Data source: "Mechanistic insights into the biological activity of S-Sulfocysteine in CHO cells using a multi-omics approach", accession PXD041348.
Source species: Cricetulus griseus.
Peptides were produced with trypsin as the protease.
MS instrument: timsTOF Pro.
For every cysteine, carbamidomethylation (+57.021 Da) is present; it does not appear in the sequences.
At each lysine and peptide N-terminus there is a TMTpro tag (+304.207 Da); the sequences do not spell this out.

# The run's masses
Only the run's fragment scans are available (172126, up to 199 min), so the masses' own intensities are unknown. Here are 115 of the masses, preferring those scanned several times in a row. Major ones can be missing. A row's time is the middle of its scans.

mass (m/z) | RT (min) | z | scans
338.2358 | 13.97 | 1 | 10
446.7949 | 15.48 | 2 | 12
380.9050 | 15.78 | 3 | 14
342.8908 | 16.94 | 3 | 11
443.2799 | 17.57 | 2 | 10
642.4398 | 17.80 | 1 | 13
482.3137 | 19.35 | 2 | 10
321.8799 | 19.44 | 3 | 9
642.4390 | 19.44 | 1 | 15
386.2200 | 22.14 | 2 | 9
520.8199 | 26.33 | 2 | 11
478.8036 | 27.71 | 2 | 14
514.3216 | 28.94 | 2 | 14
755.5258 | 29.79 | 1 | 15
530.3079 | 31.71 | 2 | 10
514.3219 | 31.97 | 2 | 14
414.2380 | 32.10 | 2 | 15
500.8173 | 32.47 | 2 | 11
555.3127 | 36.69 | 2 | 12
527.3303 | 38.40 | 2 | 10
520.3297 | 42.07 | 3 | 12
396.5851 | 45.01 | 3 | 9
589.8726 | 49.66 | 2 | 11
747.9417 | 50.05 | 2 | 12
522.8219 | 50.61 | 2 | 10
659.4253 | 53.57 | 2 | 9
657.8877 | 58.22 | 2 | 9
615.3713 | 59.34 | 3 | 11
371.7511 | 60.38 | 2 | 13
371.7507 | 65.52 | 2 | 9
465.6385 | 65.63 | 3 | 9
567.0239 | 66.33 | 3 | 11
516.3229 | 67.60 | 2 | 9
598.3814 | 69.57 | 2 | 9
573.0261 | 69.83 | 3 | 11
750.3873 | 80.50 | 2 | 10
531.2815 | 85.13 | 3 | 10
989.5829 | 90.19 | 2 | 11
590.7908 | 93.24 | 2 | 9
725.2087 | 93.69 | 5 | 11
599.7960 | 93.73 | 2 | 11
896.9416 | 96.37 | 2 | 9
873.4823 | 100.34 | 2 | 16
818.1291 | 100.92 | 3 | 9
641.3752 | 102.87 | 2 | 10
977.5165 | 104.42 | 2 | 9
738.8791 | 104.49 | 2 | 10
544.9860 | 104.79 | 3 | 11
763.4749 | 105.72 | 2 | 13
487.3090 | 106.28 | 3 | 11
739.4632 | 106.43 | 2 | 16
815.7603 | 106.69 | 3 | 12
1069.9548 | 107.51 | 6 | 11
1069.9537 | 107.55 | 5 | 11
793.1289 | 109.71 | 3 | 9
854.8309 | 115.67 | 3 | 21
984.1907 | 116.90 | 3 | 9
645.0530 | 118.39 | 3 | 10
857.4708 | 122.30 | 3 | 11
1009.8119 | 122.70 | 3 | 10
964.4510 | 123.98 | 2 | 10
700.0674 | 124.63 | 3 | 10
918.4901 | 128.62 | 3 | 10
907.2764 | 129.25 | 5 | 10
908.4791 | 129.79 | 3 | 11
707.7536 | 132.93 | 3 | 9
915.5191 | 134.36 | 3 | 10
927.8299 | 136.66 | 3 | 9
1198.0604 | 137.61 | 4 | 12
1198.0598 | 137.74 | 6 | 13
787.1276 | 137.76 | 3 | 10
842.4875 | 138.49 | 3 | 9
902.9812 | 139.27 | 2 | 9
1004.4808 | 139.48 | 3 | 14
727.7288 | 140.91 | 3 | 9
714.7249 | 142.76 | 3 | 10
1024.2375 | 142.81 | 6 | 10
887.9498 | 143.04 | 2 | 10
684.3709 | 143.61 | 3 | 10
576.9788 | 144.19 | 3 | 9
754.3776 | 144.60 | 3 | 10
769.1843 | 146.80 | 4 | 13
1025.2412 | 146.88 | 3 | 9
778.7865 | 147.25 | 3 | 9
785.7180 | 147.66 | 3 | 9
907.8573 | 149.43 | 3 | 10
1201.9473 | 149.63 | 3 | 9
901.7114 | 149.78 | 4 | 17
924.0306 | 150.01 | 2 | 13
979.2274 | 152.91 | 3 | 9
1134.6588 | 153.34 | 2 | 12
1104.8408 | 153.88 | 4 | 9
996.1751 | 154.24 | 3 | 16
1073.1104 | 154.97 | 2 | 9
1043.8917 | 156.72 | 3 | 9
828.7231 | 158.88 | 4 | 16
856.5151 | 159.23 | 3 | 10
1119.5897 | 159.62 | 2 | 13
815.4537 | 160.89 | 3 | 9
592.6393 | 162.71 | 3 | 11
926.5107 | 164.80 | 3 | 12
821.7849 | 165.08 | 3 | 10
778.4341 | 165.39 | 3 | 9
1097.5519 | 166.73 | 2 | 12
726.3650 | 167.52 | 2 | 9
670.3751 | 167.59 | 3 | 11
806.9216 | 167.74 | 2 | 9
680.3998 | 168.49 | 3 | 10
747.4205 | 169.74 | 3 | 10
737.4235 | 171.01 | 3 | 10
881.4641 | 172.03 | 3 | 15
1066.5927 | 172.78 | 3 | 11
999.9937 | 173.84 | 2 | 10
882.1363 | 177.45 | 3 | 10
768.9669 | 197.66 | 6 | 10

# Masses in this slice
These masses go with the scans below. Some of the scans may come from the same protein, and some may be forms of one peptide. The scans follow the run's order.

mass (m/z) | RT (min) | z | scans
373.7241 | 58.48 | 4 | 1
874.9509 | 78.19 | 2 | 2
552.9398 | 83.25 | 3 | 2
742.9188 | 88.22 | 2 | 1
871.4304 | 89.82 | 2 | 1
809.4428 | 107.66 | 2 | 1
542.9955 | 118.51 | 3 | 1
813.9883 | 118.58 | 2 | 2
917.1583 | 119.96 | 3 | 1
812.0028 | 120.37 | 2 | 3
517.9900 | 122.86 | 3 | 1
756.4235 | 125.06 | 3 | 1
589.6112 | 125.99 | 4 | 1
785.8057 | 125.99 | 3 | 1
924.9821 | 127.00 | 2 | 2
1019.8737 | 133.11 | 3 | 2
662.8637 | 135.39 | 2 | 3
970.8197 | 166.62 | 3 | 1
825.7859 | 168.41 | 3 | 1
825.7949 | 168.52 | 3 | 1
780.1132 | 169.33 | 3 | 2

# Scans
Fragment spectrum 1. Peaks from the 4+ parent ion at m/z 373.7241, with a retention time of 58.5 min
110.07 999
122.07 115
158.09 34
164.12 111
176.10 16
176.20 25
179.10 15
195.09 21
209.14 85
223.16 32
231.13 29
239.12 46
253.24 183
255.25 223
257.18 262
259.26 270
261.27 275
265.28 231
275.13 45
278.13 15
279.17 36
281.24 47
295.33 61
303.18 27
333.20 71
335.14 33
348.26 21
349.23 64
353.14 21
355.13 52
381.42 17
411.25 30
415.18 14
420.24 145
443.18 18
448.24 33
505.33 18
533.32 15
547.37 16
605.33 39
Fragment annotation: 411.25 y3 +HVR; 605.33 y5 +GH; 420.24 b1 +D; 533.32 b2 +L; 158.09 y1-NH3; 505.33 a2; 110.07 imm(H)
Potential peptides: {"DLILQGHHVR": 0.90}
Source protein: L-fucose kinase (Fcsk, A0A8C2QQ86)

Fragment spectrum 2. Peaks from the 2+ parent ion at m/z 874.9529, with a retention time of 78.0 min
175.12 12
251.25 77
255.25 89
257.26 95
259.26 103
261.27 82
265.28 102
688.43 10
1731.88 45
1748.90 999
Fragment annotation: 175.12 y1 +R; 688.43 b4; 1748.90 p
Potential peptides: {"GINVSNNGPCLGSR": 0.60}
Source protein: Long-chain-fatty-acid--CoA ligase (I79_020004, G3I8X2), if the peptide is right

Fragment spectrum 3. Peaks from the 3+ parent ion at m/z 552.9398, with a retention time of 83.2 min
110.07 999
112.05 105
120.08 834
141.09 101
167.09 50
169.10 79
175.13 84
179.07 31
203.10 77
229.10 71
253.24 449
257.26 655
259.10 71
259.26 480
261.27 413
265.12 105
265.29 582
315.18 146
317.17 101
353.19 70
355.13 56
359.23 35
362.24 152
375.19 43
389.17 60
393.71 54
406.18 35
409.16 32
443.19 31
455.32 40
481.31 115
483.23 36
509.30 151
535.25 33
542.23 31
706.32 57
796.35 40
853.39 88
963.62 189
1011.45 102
Fragment annotation: 706.32 y5; 853.39 y6 +F; 1011.45 y8 +GT; 362.24 b1 +G; 509.30 b2 +F; 393.71 b5-H2O(2+); 481.31 a2; 110.07 imm(H); 120.08 imm(F)
Potential peptides: {"GFHGTFEELCR": 0.98}
Source protein: Long-chain-fatty-acid--CoA ligase (I79_020004, G3I8X2)

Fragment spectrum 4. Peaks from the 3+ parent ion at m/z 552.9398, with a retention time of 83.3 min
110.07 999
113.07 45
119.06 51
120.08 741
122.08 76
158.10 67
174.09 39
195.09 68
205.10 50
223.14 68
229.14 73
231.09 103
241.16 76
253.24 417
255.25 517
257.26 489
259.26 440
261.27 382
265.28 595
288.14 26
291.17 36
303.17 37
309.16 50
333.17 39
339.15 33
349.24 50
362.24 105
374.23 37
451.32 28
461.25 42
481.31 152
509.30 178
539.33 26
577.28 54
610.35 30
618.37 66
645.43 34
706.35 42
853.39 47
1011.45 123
Same precursor as scan 3 and at about the same time. The peaks in common include that scan's b1, b2, y6 and y8.
Fragment annotation: 577.28 y4; 853.39 y6 +FE; 1011.45 y8 +GT; 362.24 b1 +G; 509.30 b2 +F; 481.31 a2; 618.37 a3; 110.07 imm(H); 120.08 imm(F)
Potential peptides: {"GFHGTFEELCR": 0.98}
Source protein: Long-chain-fatty-acid--CoA ligase (I79_020004, G3I8X2)

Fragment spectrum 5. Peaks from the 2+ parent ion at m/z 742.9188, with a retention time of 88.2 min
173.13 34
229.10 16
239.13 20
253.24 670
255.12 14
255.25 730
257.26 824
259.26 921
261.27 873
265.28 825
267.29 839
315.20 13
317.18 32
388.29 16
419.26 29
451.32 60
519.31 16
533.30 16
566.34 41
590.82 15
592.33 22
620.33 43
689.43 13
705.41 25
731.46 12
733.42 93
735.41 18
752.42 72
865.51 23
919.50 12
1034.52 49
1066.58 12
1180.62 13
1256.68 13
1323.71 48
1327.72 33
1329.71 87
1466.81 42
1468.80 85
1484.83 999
Fragment annotation: 451.32 y1 +K; 566.34 y2 +D; 752.42 y3 +W; 865.51 y4 +L; 1066.58 y6 +NS; 419.26 b1 +N; 533.30 b2 +N; 620.33 b3 +S; 733.42 b4 +L; 919.50 b5 +W; 1034.52 b6 +D; 735.41 y3-NH3; 592.33 a3; 1484.83 p
Potential peptides: {"NNSLWDK": 0.90}
Source protein: Long-chain-fatty-acid--CoA ligase (I79_020004, G3I8X2)

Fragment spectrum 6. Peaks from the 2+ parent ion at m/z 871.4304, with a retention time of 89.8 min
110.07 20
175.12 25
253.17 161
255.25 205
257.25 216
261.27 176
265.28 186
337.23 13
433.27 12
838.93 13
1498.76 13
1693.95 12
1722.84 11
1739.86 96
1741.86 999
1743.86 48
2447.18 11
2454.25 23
Fragment annotation: 175.12 y1 +R; 433.27 b1 +Q; 1741.86 p
Potential peptides: {"QLQCEFCPVTR": 0.55}
Source protein: Uncharacterized protein (A0A8C2QEA9), if the peptide is right

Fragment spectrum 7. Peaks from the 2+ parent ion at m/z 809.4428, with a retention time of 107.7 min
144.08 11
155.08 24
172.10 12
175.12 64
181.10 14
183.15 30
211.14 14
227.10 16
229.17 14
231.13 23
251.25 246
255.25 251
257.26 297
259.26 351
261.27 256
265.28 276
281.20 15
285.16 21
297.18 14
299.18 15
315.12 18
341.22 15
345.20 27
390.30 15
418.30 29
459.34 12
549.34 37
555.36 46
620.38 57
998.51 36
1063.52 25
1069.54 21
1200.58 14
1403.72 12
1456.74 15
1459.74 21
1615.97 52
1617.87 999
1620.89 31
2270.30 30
Fragment annotation: 175.12 y1 +R; 555.36 y5; 998.51 y9; 1069.54 y10 +A; 1200.58 y11 +M; 549.34 b2 +LM; 620.38 b3 +A; 1063.52 b7; 390.30 a1; 1617.87 p
Potential peptides: {"LMAPGCEPLAVR": 0.90}
Source protein: L-fucose kinase (Fcsk, A0A8C2QQ86)

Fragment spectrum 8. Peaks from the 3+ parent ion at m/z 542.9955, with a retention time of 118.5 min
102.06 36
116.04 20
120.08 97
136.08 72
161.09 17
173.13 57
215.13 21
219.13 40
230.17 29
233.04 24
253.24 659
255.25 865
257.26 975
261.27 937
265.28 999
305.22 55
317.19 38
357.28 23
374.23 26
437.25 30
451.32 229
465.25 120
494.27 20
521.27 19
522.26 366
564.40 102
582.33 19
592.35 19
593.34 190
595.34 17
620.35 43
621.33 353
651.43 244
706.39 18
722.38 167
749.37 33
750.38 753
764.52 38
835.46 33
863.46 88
Fragment annotation: 451.32 y1 +K; 564.40 y2 +L; 651.43 y3 +S; 764.52 y4 +I; 465.25 b1 +C; 522.26 b2 +G; 621.33 b3 +V; 750.38 b4 +E; 863.46 b5 +I; 437.25 a1; 494.27 a2; 593.34 a3; 722.38 a4; 102.06 imm(E); 305.22 whole tag
Potential peptides: {"CGVEIISLK": 0.99}
Source protein: Long-chain-fatty-acid--CoA ligase (I79_020004, G3I8X2)

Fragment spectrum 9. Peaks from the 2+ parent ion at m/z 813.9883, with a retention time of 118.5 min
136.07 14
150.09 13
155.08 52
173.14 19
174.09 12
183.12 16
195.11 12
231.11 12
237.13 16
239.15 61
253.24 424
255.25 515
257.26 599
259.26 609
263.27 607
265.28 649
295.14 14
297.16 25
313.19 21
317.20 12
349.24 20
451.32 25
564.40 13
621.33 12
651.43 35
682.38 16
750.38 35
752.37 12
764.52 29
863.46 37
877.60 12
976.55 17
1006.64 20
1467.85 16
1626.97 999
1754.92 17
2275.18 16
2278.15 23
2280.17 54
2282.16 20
The same neutral mass as scan 8, at another charge and at about the same time. Shared peaks include that scan's b3, b4, b5, y1, y2, y3 and y4.
Fragment annotation: 451.32 y1 +K; 564.40 y2 +L; 651.43 y3 +S; 764.52 y4 +I; 877.60 y5 +I; 1006.64 y6 +E; 621.33 b3 +CGV; 750.38 b4 +E; 863.46 b5 +I; 976.55 b6 +I; 1626.97 p
Potential peptides: {"CGVEIISLK": 0.90}
Source protein: Long-chain-fatty-acid--CoA ligase (I79_020004, G3I8X2)

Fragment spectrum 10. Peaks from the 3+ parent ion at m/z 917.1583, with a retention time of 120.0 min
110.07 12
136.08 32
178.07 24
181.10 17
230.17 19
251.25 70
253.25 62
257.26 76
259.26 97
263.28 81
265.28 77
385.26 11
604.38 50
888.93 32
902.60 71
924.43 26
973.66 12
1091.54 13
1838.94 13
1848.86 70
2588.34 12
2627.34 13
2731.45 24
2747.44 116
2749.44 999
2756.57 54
Fragment annotation: 902.60 y6; 604.38 y9(2+) +PHA; 1091.54 b7; 924.43 b13(2+); 2749.44 p; 110.07 imm(H); 136.08 imm(Y)
Potential peptides: {"SLDDLQDYCQPHAPGALLK": 0.60}
Source protein: L-fucose kinase (Fcsk, A0A8C2QQ86), if the peptide is right

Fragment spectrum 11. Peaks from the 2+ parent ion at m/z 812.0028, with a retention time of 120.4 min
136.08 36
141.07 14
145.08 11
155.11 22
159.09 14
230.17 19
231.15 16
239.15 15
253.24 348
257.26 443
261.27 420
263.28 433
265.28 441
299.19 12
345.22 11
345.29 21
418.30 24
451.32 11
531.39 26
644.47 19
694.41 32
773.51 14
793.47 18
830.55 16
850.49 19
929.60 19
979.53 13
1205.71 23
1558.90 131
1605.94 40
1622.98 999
Fragment annotation: 451.32 y1 +K; 694.41 y3 +EN; 793.47 y4 +V; 850.49 y5 +G; 979.53 y6 +E; 1205.71 y8 +LL; 418.30 b1 +L; 531.39 b2 +L; 644.47 b3 +L; 773.51 b4 +E; 929.60 b6 +GV
Potential peptides: {"LLLEGVENK": 0.90}
Source protein: Long-chain-fatty-acid--CoA ligase (I79_020004, G3I8X2)

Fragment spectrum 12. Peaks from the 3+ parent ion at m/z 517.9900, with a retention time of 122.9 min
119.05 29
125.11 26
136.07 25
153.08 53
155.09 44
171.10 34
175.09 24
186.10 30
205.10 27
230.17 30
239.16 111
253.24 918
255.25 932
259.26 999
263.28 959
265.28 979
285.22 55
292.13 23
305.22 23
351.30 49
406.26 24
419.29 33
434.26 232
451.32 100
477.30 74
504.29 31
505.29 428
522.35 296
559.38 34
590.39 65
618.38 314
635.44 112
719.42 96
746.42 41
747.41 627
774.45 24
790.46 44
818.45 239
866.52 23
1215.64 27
Fragment annotation: 451.32 y1 +K; 522.35 y2 +A; 635.44 y3 +L; 434.26 b1 +E; 505.29 b2 +A; 618.38 b3 +L; 747.41 b4 +E; 818.45 b5 +A; 406.26 a1; 477.30 a2; 590.39 a3; 719.42 a4; 790.46 a5
Potential peptides: {"EALEAVLAK": 0.99}
Source protein: L-fucose kinase (Fcsk, A0A8C2QQ86)

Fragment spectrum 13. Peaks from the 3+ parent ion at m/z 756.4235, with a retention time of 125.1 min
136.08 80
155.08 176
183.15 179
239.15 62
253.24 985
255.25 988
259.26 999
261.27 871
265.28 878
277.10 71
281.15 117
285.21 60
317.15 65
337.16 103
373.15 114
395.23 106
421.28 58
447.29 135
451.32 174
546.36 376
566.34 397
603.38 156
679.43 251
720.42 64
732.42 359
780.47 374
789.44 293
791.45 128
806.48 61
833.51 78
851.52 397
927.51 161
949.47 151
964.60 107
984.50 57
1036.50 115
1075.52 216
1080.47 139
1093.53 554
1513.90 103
Fragment annotation: 451.32 y1 +K; 566.34 y2 +D; 679.43 y3 +L; 780.47 y4 +T; 851.52 y5 +A; 964.60 y6 +L; 447.29 b2 +AA; 546.36 b3 +V; 603.38 b4 +G; 732.42 b5 +E; 789.44 b6 +G; 949.47 b7 +C; 1036.50 b8 +S; 1093.53 b9 +G; 833.51 y5-H2O; 1075.52 b9-H2O
Potential peptides: {"AAVGEGCSGPLLATLDK": 0.99}
Source protein: L-fucose kinase (Fcsk, A0A8C2QQ86)

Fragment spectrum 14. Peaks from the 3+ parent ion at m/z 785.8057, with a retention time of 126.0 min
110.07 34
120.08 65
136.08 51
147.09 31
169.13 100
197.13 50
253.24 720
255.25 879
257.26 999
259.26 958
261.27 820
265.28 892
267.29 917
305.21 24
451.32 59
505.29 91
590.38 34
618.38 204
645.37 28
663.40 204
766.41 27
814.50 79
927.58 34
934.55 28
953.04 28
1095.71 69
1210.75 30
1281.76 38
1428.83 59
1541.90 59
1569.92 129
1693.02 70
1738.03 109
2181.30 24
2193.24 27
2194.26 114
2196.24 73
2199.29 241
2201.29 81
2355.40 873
Fragment annotation: 451.32 y1 +K; 663.40 y3 +PD; 1095.71 y4 +K; 1281.76 y6 +AD; 1428.83 y7 +F; 1541.90 y8 +I; 1738.03 y10 +PV; 505.29 b2 +AE; 618.38 b3 +L; 814.50 b5 +PV; 927.58 b6 +I; 1693.02 b10; 953.04 b12(2+) +PD; 590.38 a3; 2355.40 p; 120.08 imm(F); 305.21 whole tag
Potential peptides: {"AELPVIFADKPDK": 0.90}
Source protein: Long-chain-fatty-acid--CoA ligase (I79_020004, G3I8X2)

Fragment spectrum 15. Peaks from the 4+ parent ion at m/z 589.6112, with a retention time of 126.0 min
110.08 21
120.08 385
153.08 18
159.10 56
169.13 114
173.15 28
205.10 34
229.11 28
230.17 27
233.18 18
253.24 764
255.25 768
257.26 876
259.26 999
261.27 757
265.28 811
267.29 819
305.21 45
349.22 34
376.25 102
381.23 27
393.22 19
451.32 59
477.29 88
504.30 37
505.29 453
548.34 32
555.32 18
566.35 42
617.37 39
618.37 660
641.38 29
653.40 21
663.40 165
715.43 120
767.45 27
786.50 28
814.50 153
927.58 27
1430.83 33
Same neutral mass as scan 14, in a different charge state and at about the same time. Shared peaks include that scan's b2, b3, b5, b6, y1 and y3.
Fragment annotation: 451.32 y1 +K; 566.35 y2 +D; 663.40 y3 +P; 641.38 y6(2+) +ADK; 376.25 b1 +A; 505.29 b2 +E; 618.37 b3 +L; 715.43 b4 +P; 814.50 b5 +V; 927.58 b6 +I; 548.34 y2-H2O; 477.29 a2; 786.50 a5; 120.08 imm(F); 305.21 whole tag
Potential peptides: {"AELPVIFADKPDK": 0.99}
Source protein: Long-chain-fatty-acid--CoA ligase (I79_020004, G3I8X2)

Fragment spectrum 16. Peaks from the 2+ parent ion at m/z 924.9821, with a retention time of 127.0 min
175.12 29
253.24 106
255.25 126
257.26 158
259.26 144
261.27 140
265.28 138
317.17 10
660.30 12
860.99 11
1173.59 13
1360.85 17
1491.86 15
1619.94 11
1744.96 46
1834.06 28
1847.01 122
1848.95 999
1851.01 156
Fragment annotation: 175.12 y1 +R; 660.30 y5; 1848.95 p
Potential peptides: {"LSWEQLQPCLDR": 0.60}
Source protein: L-fucose kinase (Fcsk, A0A8C2QQ86), if the peptide is right

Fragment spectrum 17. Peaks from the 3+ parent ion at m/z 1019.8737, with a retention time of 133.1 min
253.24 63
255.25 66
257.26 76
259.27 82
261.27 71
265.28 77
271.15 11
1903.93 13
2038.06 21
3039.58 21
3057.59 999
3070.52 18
Fragment annotation: 1903.93 b15; 3057.59 p
Potential peptides: {"ENFLAGRPPEMGQGDADVAAYLK": 0.60}
Source protein: L-fucose kinase (Fcsk, A0A8C2QQ86), if the peptide is right

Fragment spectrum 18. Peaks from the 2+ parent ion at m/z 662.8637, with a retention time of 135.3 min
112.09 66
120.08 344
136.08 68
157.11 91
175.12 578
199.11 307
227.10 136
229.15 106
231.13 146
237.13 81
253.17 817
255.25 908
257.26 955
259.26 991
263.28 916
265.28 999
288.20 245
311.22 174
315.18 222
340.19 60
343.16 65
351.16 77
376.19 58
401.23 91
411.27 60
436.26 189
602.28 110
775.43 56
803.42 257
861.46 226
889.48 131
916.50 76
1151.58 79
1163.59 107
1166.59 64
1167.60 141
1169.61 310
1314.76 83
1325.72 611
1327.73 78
Fragment annotation: 175.12 y1 +R; 288.20 y2 +I; 889.48 y7; 436.26 b1 +M; 775.43 b4 +PEL; 120.08 imm(F)
Potential peptides: {"MPELFDIR": 0.90}
Source protein: Long-chain-fatty-acid--CoA ligase (I79_020004, G3I8X2)

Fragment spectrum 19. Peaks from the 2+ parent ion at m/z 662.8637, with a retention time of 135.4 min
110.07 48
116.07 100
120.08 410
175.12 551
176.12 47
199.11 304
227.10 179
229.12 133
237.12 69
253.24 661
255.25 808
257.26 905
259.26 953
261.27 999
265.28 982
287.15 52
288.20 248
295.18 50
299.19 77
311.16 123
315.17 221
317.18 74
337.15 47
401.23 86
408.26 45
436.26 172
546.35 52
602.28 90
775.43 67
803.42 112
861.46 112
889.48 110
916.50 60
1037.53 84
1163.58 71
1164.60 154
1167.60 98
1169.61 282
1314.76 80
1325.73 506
The same precursor as scan 18 and at about the same time. Recurring here: scan 18's b1, b4, y1, y2 and y7.
Fragment annotation: 175.12 y1 +R; 288.20 y2 +I; 889.48 y7; 436.26 b1 +M; 775.43 b4 +PEL; 1037.53 b6 +FD; 408.26 a1; 120.08 imm(F)
Potential peptides: {"MPELFDIR": 0.95}
Source protein: Long-chain-fatty-acid--CoA ligase (I79_020004, G3I8X2)

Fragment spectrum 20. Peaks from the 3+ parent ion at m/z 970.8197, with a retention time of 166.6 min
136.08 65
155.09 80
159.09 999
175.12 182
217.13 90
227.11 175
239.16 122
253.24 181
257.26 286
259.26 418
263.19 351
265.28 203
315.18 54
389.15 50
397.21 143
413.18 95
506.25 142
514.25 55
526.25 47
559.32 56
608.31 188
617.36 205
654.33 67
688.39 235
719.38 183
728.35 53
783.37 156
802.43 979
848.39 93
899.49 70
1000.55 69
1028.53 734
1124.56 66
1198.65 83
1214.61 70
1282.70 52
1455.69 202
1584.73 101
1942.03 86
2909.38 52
Fragment annotation: 175.12 y1 +R; 559.32 y5; 848.39 y7 +EC; 1124.56 y9 +YL; 1455.69 y12 +PFS; 728.35 y12(2+); 617.36 b4; 688.39 b5 +A; 802.43 b6 +N; 899.49 b7 +P; 1028.53 b8 +E; 1214.61 b9 +W; 783.37 y13-H2O(2+); 413.18 int. PEW; 608.31 int. PFSYL; 654.33 int. PEWIQ; 136.08 imm(Y); 159.09 imm(W)
Potential peptides: {"SGPAANPEWIQPFSYLECGDLVR": 0.99}
Source protein: L-fucose kinase (Fcsk, A0A8C2QQ86)

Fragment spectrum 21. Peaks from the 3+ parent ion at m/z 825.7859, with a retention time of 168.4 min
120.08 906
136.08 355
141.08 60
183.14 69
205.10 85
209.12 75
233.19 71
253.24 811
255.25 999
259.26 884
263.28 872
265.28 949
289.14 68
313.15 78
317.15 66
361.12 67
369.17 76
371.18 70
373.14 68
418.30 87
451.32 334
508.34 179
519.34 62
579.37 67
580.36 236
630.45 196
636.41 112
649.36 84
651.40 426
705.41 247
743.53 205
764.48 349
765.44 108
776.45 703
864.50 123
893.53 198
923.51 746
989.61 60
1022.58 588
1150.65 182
Fragment annotation: 451.32 y1 +K; 508.34 y2 +G; 636.41 y3 +Q; 765.44 y4 +E; 864.50 y5 +V; 418.30 b1 +I; 630.45 b3 +IV; 743.53 b4 +I; 989.61 b6 +MD; 136.08 imm(Y)
Potential peptides: {"IIVIMDSYGSDLVEQGK": 0.90}
Source protein: Long-chain-fatty-acid--CoA ligase (I79_020004, G3I8X2)
Further peaks fit a co-eluting peptide: ITGEAFVQFASQELAEK, 3+, precursor 826.12. Ions: 651.40 y3; 705.41 b4; 764.48 y4; 776.45 b5; 893.53 y5; 923.51 b6; 1022.58 b7; 1150.65 b8

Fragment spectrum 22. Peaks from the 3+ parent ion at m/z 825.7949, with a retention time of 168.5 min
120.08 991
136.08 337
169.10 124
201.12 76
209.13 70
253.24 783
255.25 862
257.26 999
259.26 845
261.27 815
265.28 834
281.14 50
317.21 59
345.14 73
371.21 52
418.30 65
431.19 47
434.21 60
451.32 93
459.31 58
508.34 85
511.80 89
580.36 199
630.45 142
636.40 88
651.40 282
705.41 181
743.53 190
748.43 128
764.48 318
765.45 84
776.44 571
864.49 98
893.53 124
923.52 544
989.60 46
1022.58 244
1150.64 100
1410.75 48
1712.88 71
The same precursor as scan 21 and at about the same time. The peaks in common include scan 21's b1, b3, b4, b6, y1, y2, y3 and y4.
Fragment annotation: 451.32 y1 +K; 508.34 y2 +G; 636.40 y3 +Q; 765.45 y4 +E; 418.30 b1 +I; 630.45 b3 +IV; 743.53 b4 +I; 989.60 b6 +MD; 136.08 imm(Y)
Potential peptides: {"IIVIMDSYGSDLVEQGK": 0.90}
Source protein: Long-chain-fatty-acid--CoA ligase (I79_020004, G3I8X2)
Further peaks fit a co-eluting peptide: ITGEAFVQFASQELAEK, 3+, precursor 826.12. Ions: 580.36 y2; 651.40 y3; 705.41 b4; 764.48 y4; 776.44 b5; 893.53 y5; 923.52 b6; 1022.58 b7; 1150.64 b8; 1712.88 b13

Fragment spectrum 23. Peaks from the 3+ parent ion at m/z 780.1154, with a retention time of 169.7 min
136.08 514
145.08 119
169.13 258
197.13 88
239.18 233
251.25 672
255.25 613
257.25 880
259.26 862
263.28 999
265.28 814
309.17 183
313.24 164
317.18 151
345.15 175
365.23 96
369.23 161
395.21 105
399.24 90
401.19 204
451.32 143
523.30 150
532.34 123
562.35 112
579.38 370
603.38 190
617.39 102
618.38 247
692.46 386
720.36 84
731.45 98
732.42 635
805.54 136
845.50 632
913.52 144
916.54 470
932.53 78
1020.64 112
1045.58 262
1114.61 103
Fragment annotation: 451.32 y1 +K; 579.38 y2 +Q; 692.46 y3 +I; 805.54 y4 +L; 1020.64 y7 +GSA; 532.34 b2 +QV; 603.38 b3 +A; 732.42 b4 +E; 845.50 b5 +L; 916.54 b6 +A; 1045.58 b7 +E; 562.35 y2-NH3
Potential peptides: {"QVAELAECIGSALIQK": 0.99}
Source protein: Long-chain-fatty-acid--CoA ligase (I79_020004, G3I8X2)

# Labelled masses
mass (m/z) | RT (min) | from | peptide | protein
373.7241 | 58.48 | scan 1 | DLILQGHHVR | Fcsk
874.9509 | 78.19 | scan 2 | GINVSNNGPCLGSR (uncertain) | Long-chain-fatty-acid--CoA ligase (G3I8X2), if the peptide is right
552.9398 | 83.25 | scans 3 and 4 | GFHGTFEELCR | Long-chain-fatty-acid--CoA ligase (G3I8X2)
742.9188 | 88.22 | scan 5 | NNSLWDK | Long-chain-fatty-acid--CoA ligase (G3I8X2)
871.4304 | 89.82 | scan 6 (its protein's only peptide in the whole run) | QLQCEFCPVTR (uncertain) | Uncharacterized protein (A0A8C2QEA9), if the peptide is right (rests on one peptide)
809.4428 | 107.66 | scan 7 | LMAPGCEPLAVR | Fcsk
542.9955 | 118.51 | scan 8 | CGVEIISLK | Long-chain-fatty-acid--CoA ligase (G3I8X2)
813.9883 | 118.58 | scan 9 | CGVEIISLK | Long-chain-fatty-acid--CoA ligase (G3I8X2)
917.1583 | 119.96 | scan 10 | SLDDLQDYCQPHAPGALLK (uncertain) | Fcsk, if the peptide is right
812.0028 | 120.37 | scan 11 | LLLEGVENK | Long-chain-fatty-acid--CoA ligase (G3I8X2)
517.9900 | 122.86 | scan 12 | EALEAVLAK | Fcsk
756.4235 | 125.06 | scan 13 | AAVGEGCSGPLLATLDK | Fcsk
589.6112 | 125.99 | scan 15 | AELPVIFADKPDK | Long-chain-fatty-acid--CoA ligase (G3I8X2)
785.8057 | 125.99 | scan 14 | AELPVIFADKPDK | Long-chain-fatty-acid--CoA ligase (G3I8X2)
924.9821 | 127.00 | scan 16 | LSWEQLQPCLDR (uncertain) | Fcsk, if the peptide is right
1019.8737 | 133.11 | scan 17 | ENFLAGRPPEMGQGDADVAAYLK (uncertain) | Fcsk, if the peptide is right
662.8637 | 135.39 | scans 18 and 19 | MPELFDIR | Long-chain-fatty-acid--CoA ligase (G3I8X2)
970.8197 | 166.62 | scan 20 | SGPAANPEWIQPFSYLECGDLVR | Fcsk
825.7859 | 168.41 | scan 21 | IIVIMDSYGSDLVEQGK | Long-chain-fatty-acid--CoA ligase (G3I8X2)
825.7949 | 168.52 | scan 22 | IIVIMDSYGSDLVEQGK | Long-chain-fatty-acid--CoA ligase (G3I8X2)
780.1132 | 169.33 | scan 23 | QVAELAECIGSALIQK | Long-chain-fatty-acid--CoA ligase (G3I8X2)

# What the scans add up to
- Scans 1, 7, 12, 13 and 20: 5 peptides of L-fucose kinase (Fcsk, A0A8C2QQ86). These scans cover residues 419-428, 576-592, 626-648, 995-1006 and 1041-1049 of its 1090 residues. Scans 10, 16 and 17 may belong here too.
- Scans 3, 4, 5, 8, 9, 11, 14, 15, 18, 19, 21, 22 and 23: 8 peptides of Long-chain-fatty-acid--CoA ligase (I79_020004, G3I8X2). These scans cover residues 12-19, 125-140, 193-205, 208-216, 223-239, 241-249, 434-440 and 642-652 of its 724 residues. Scan 2 may belong here too.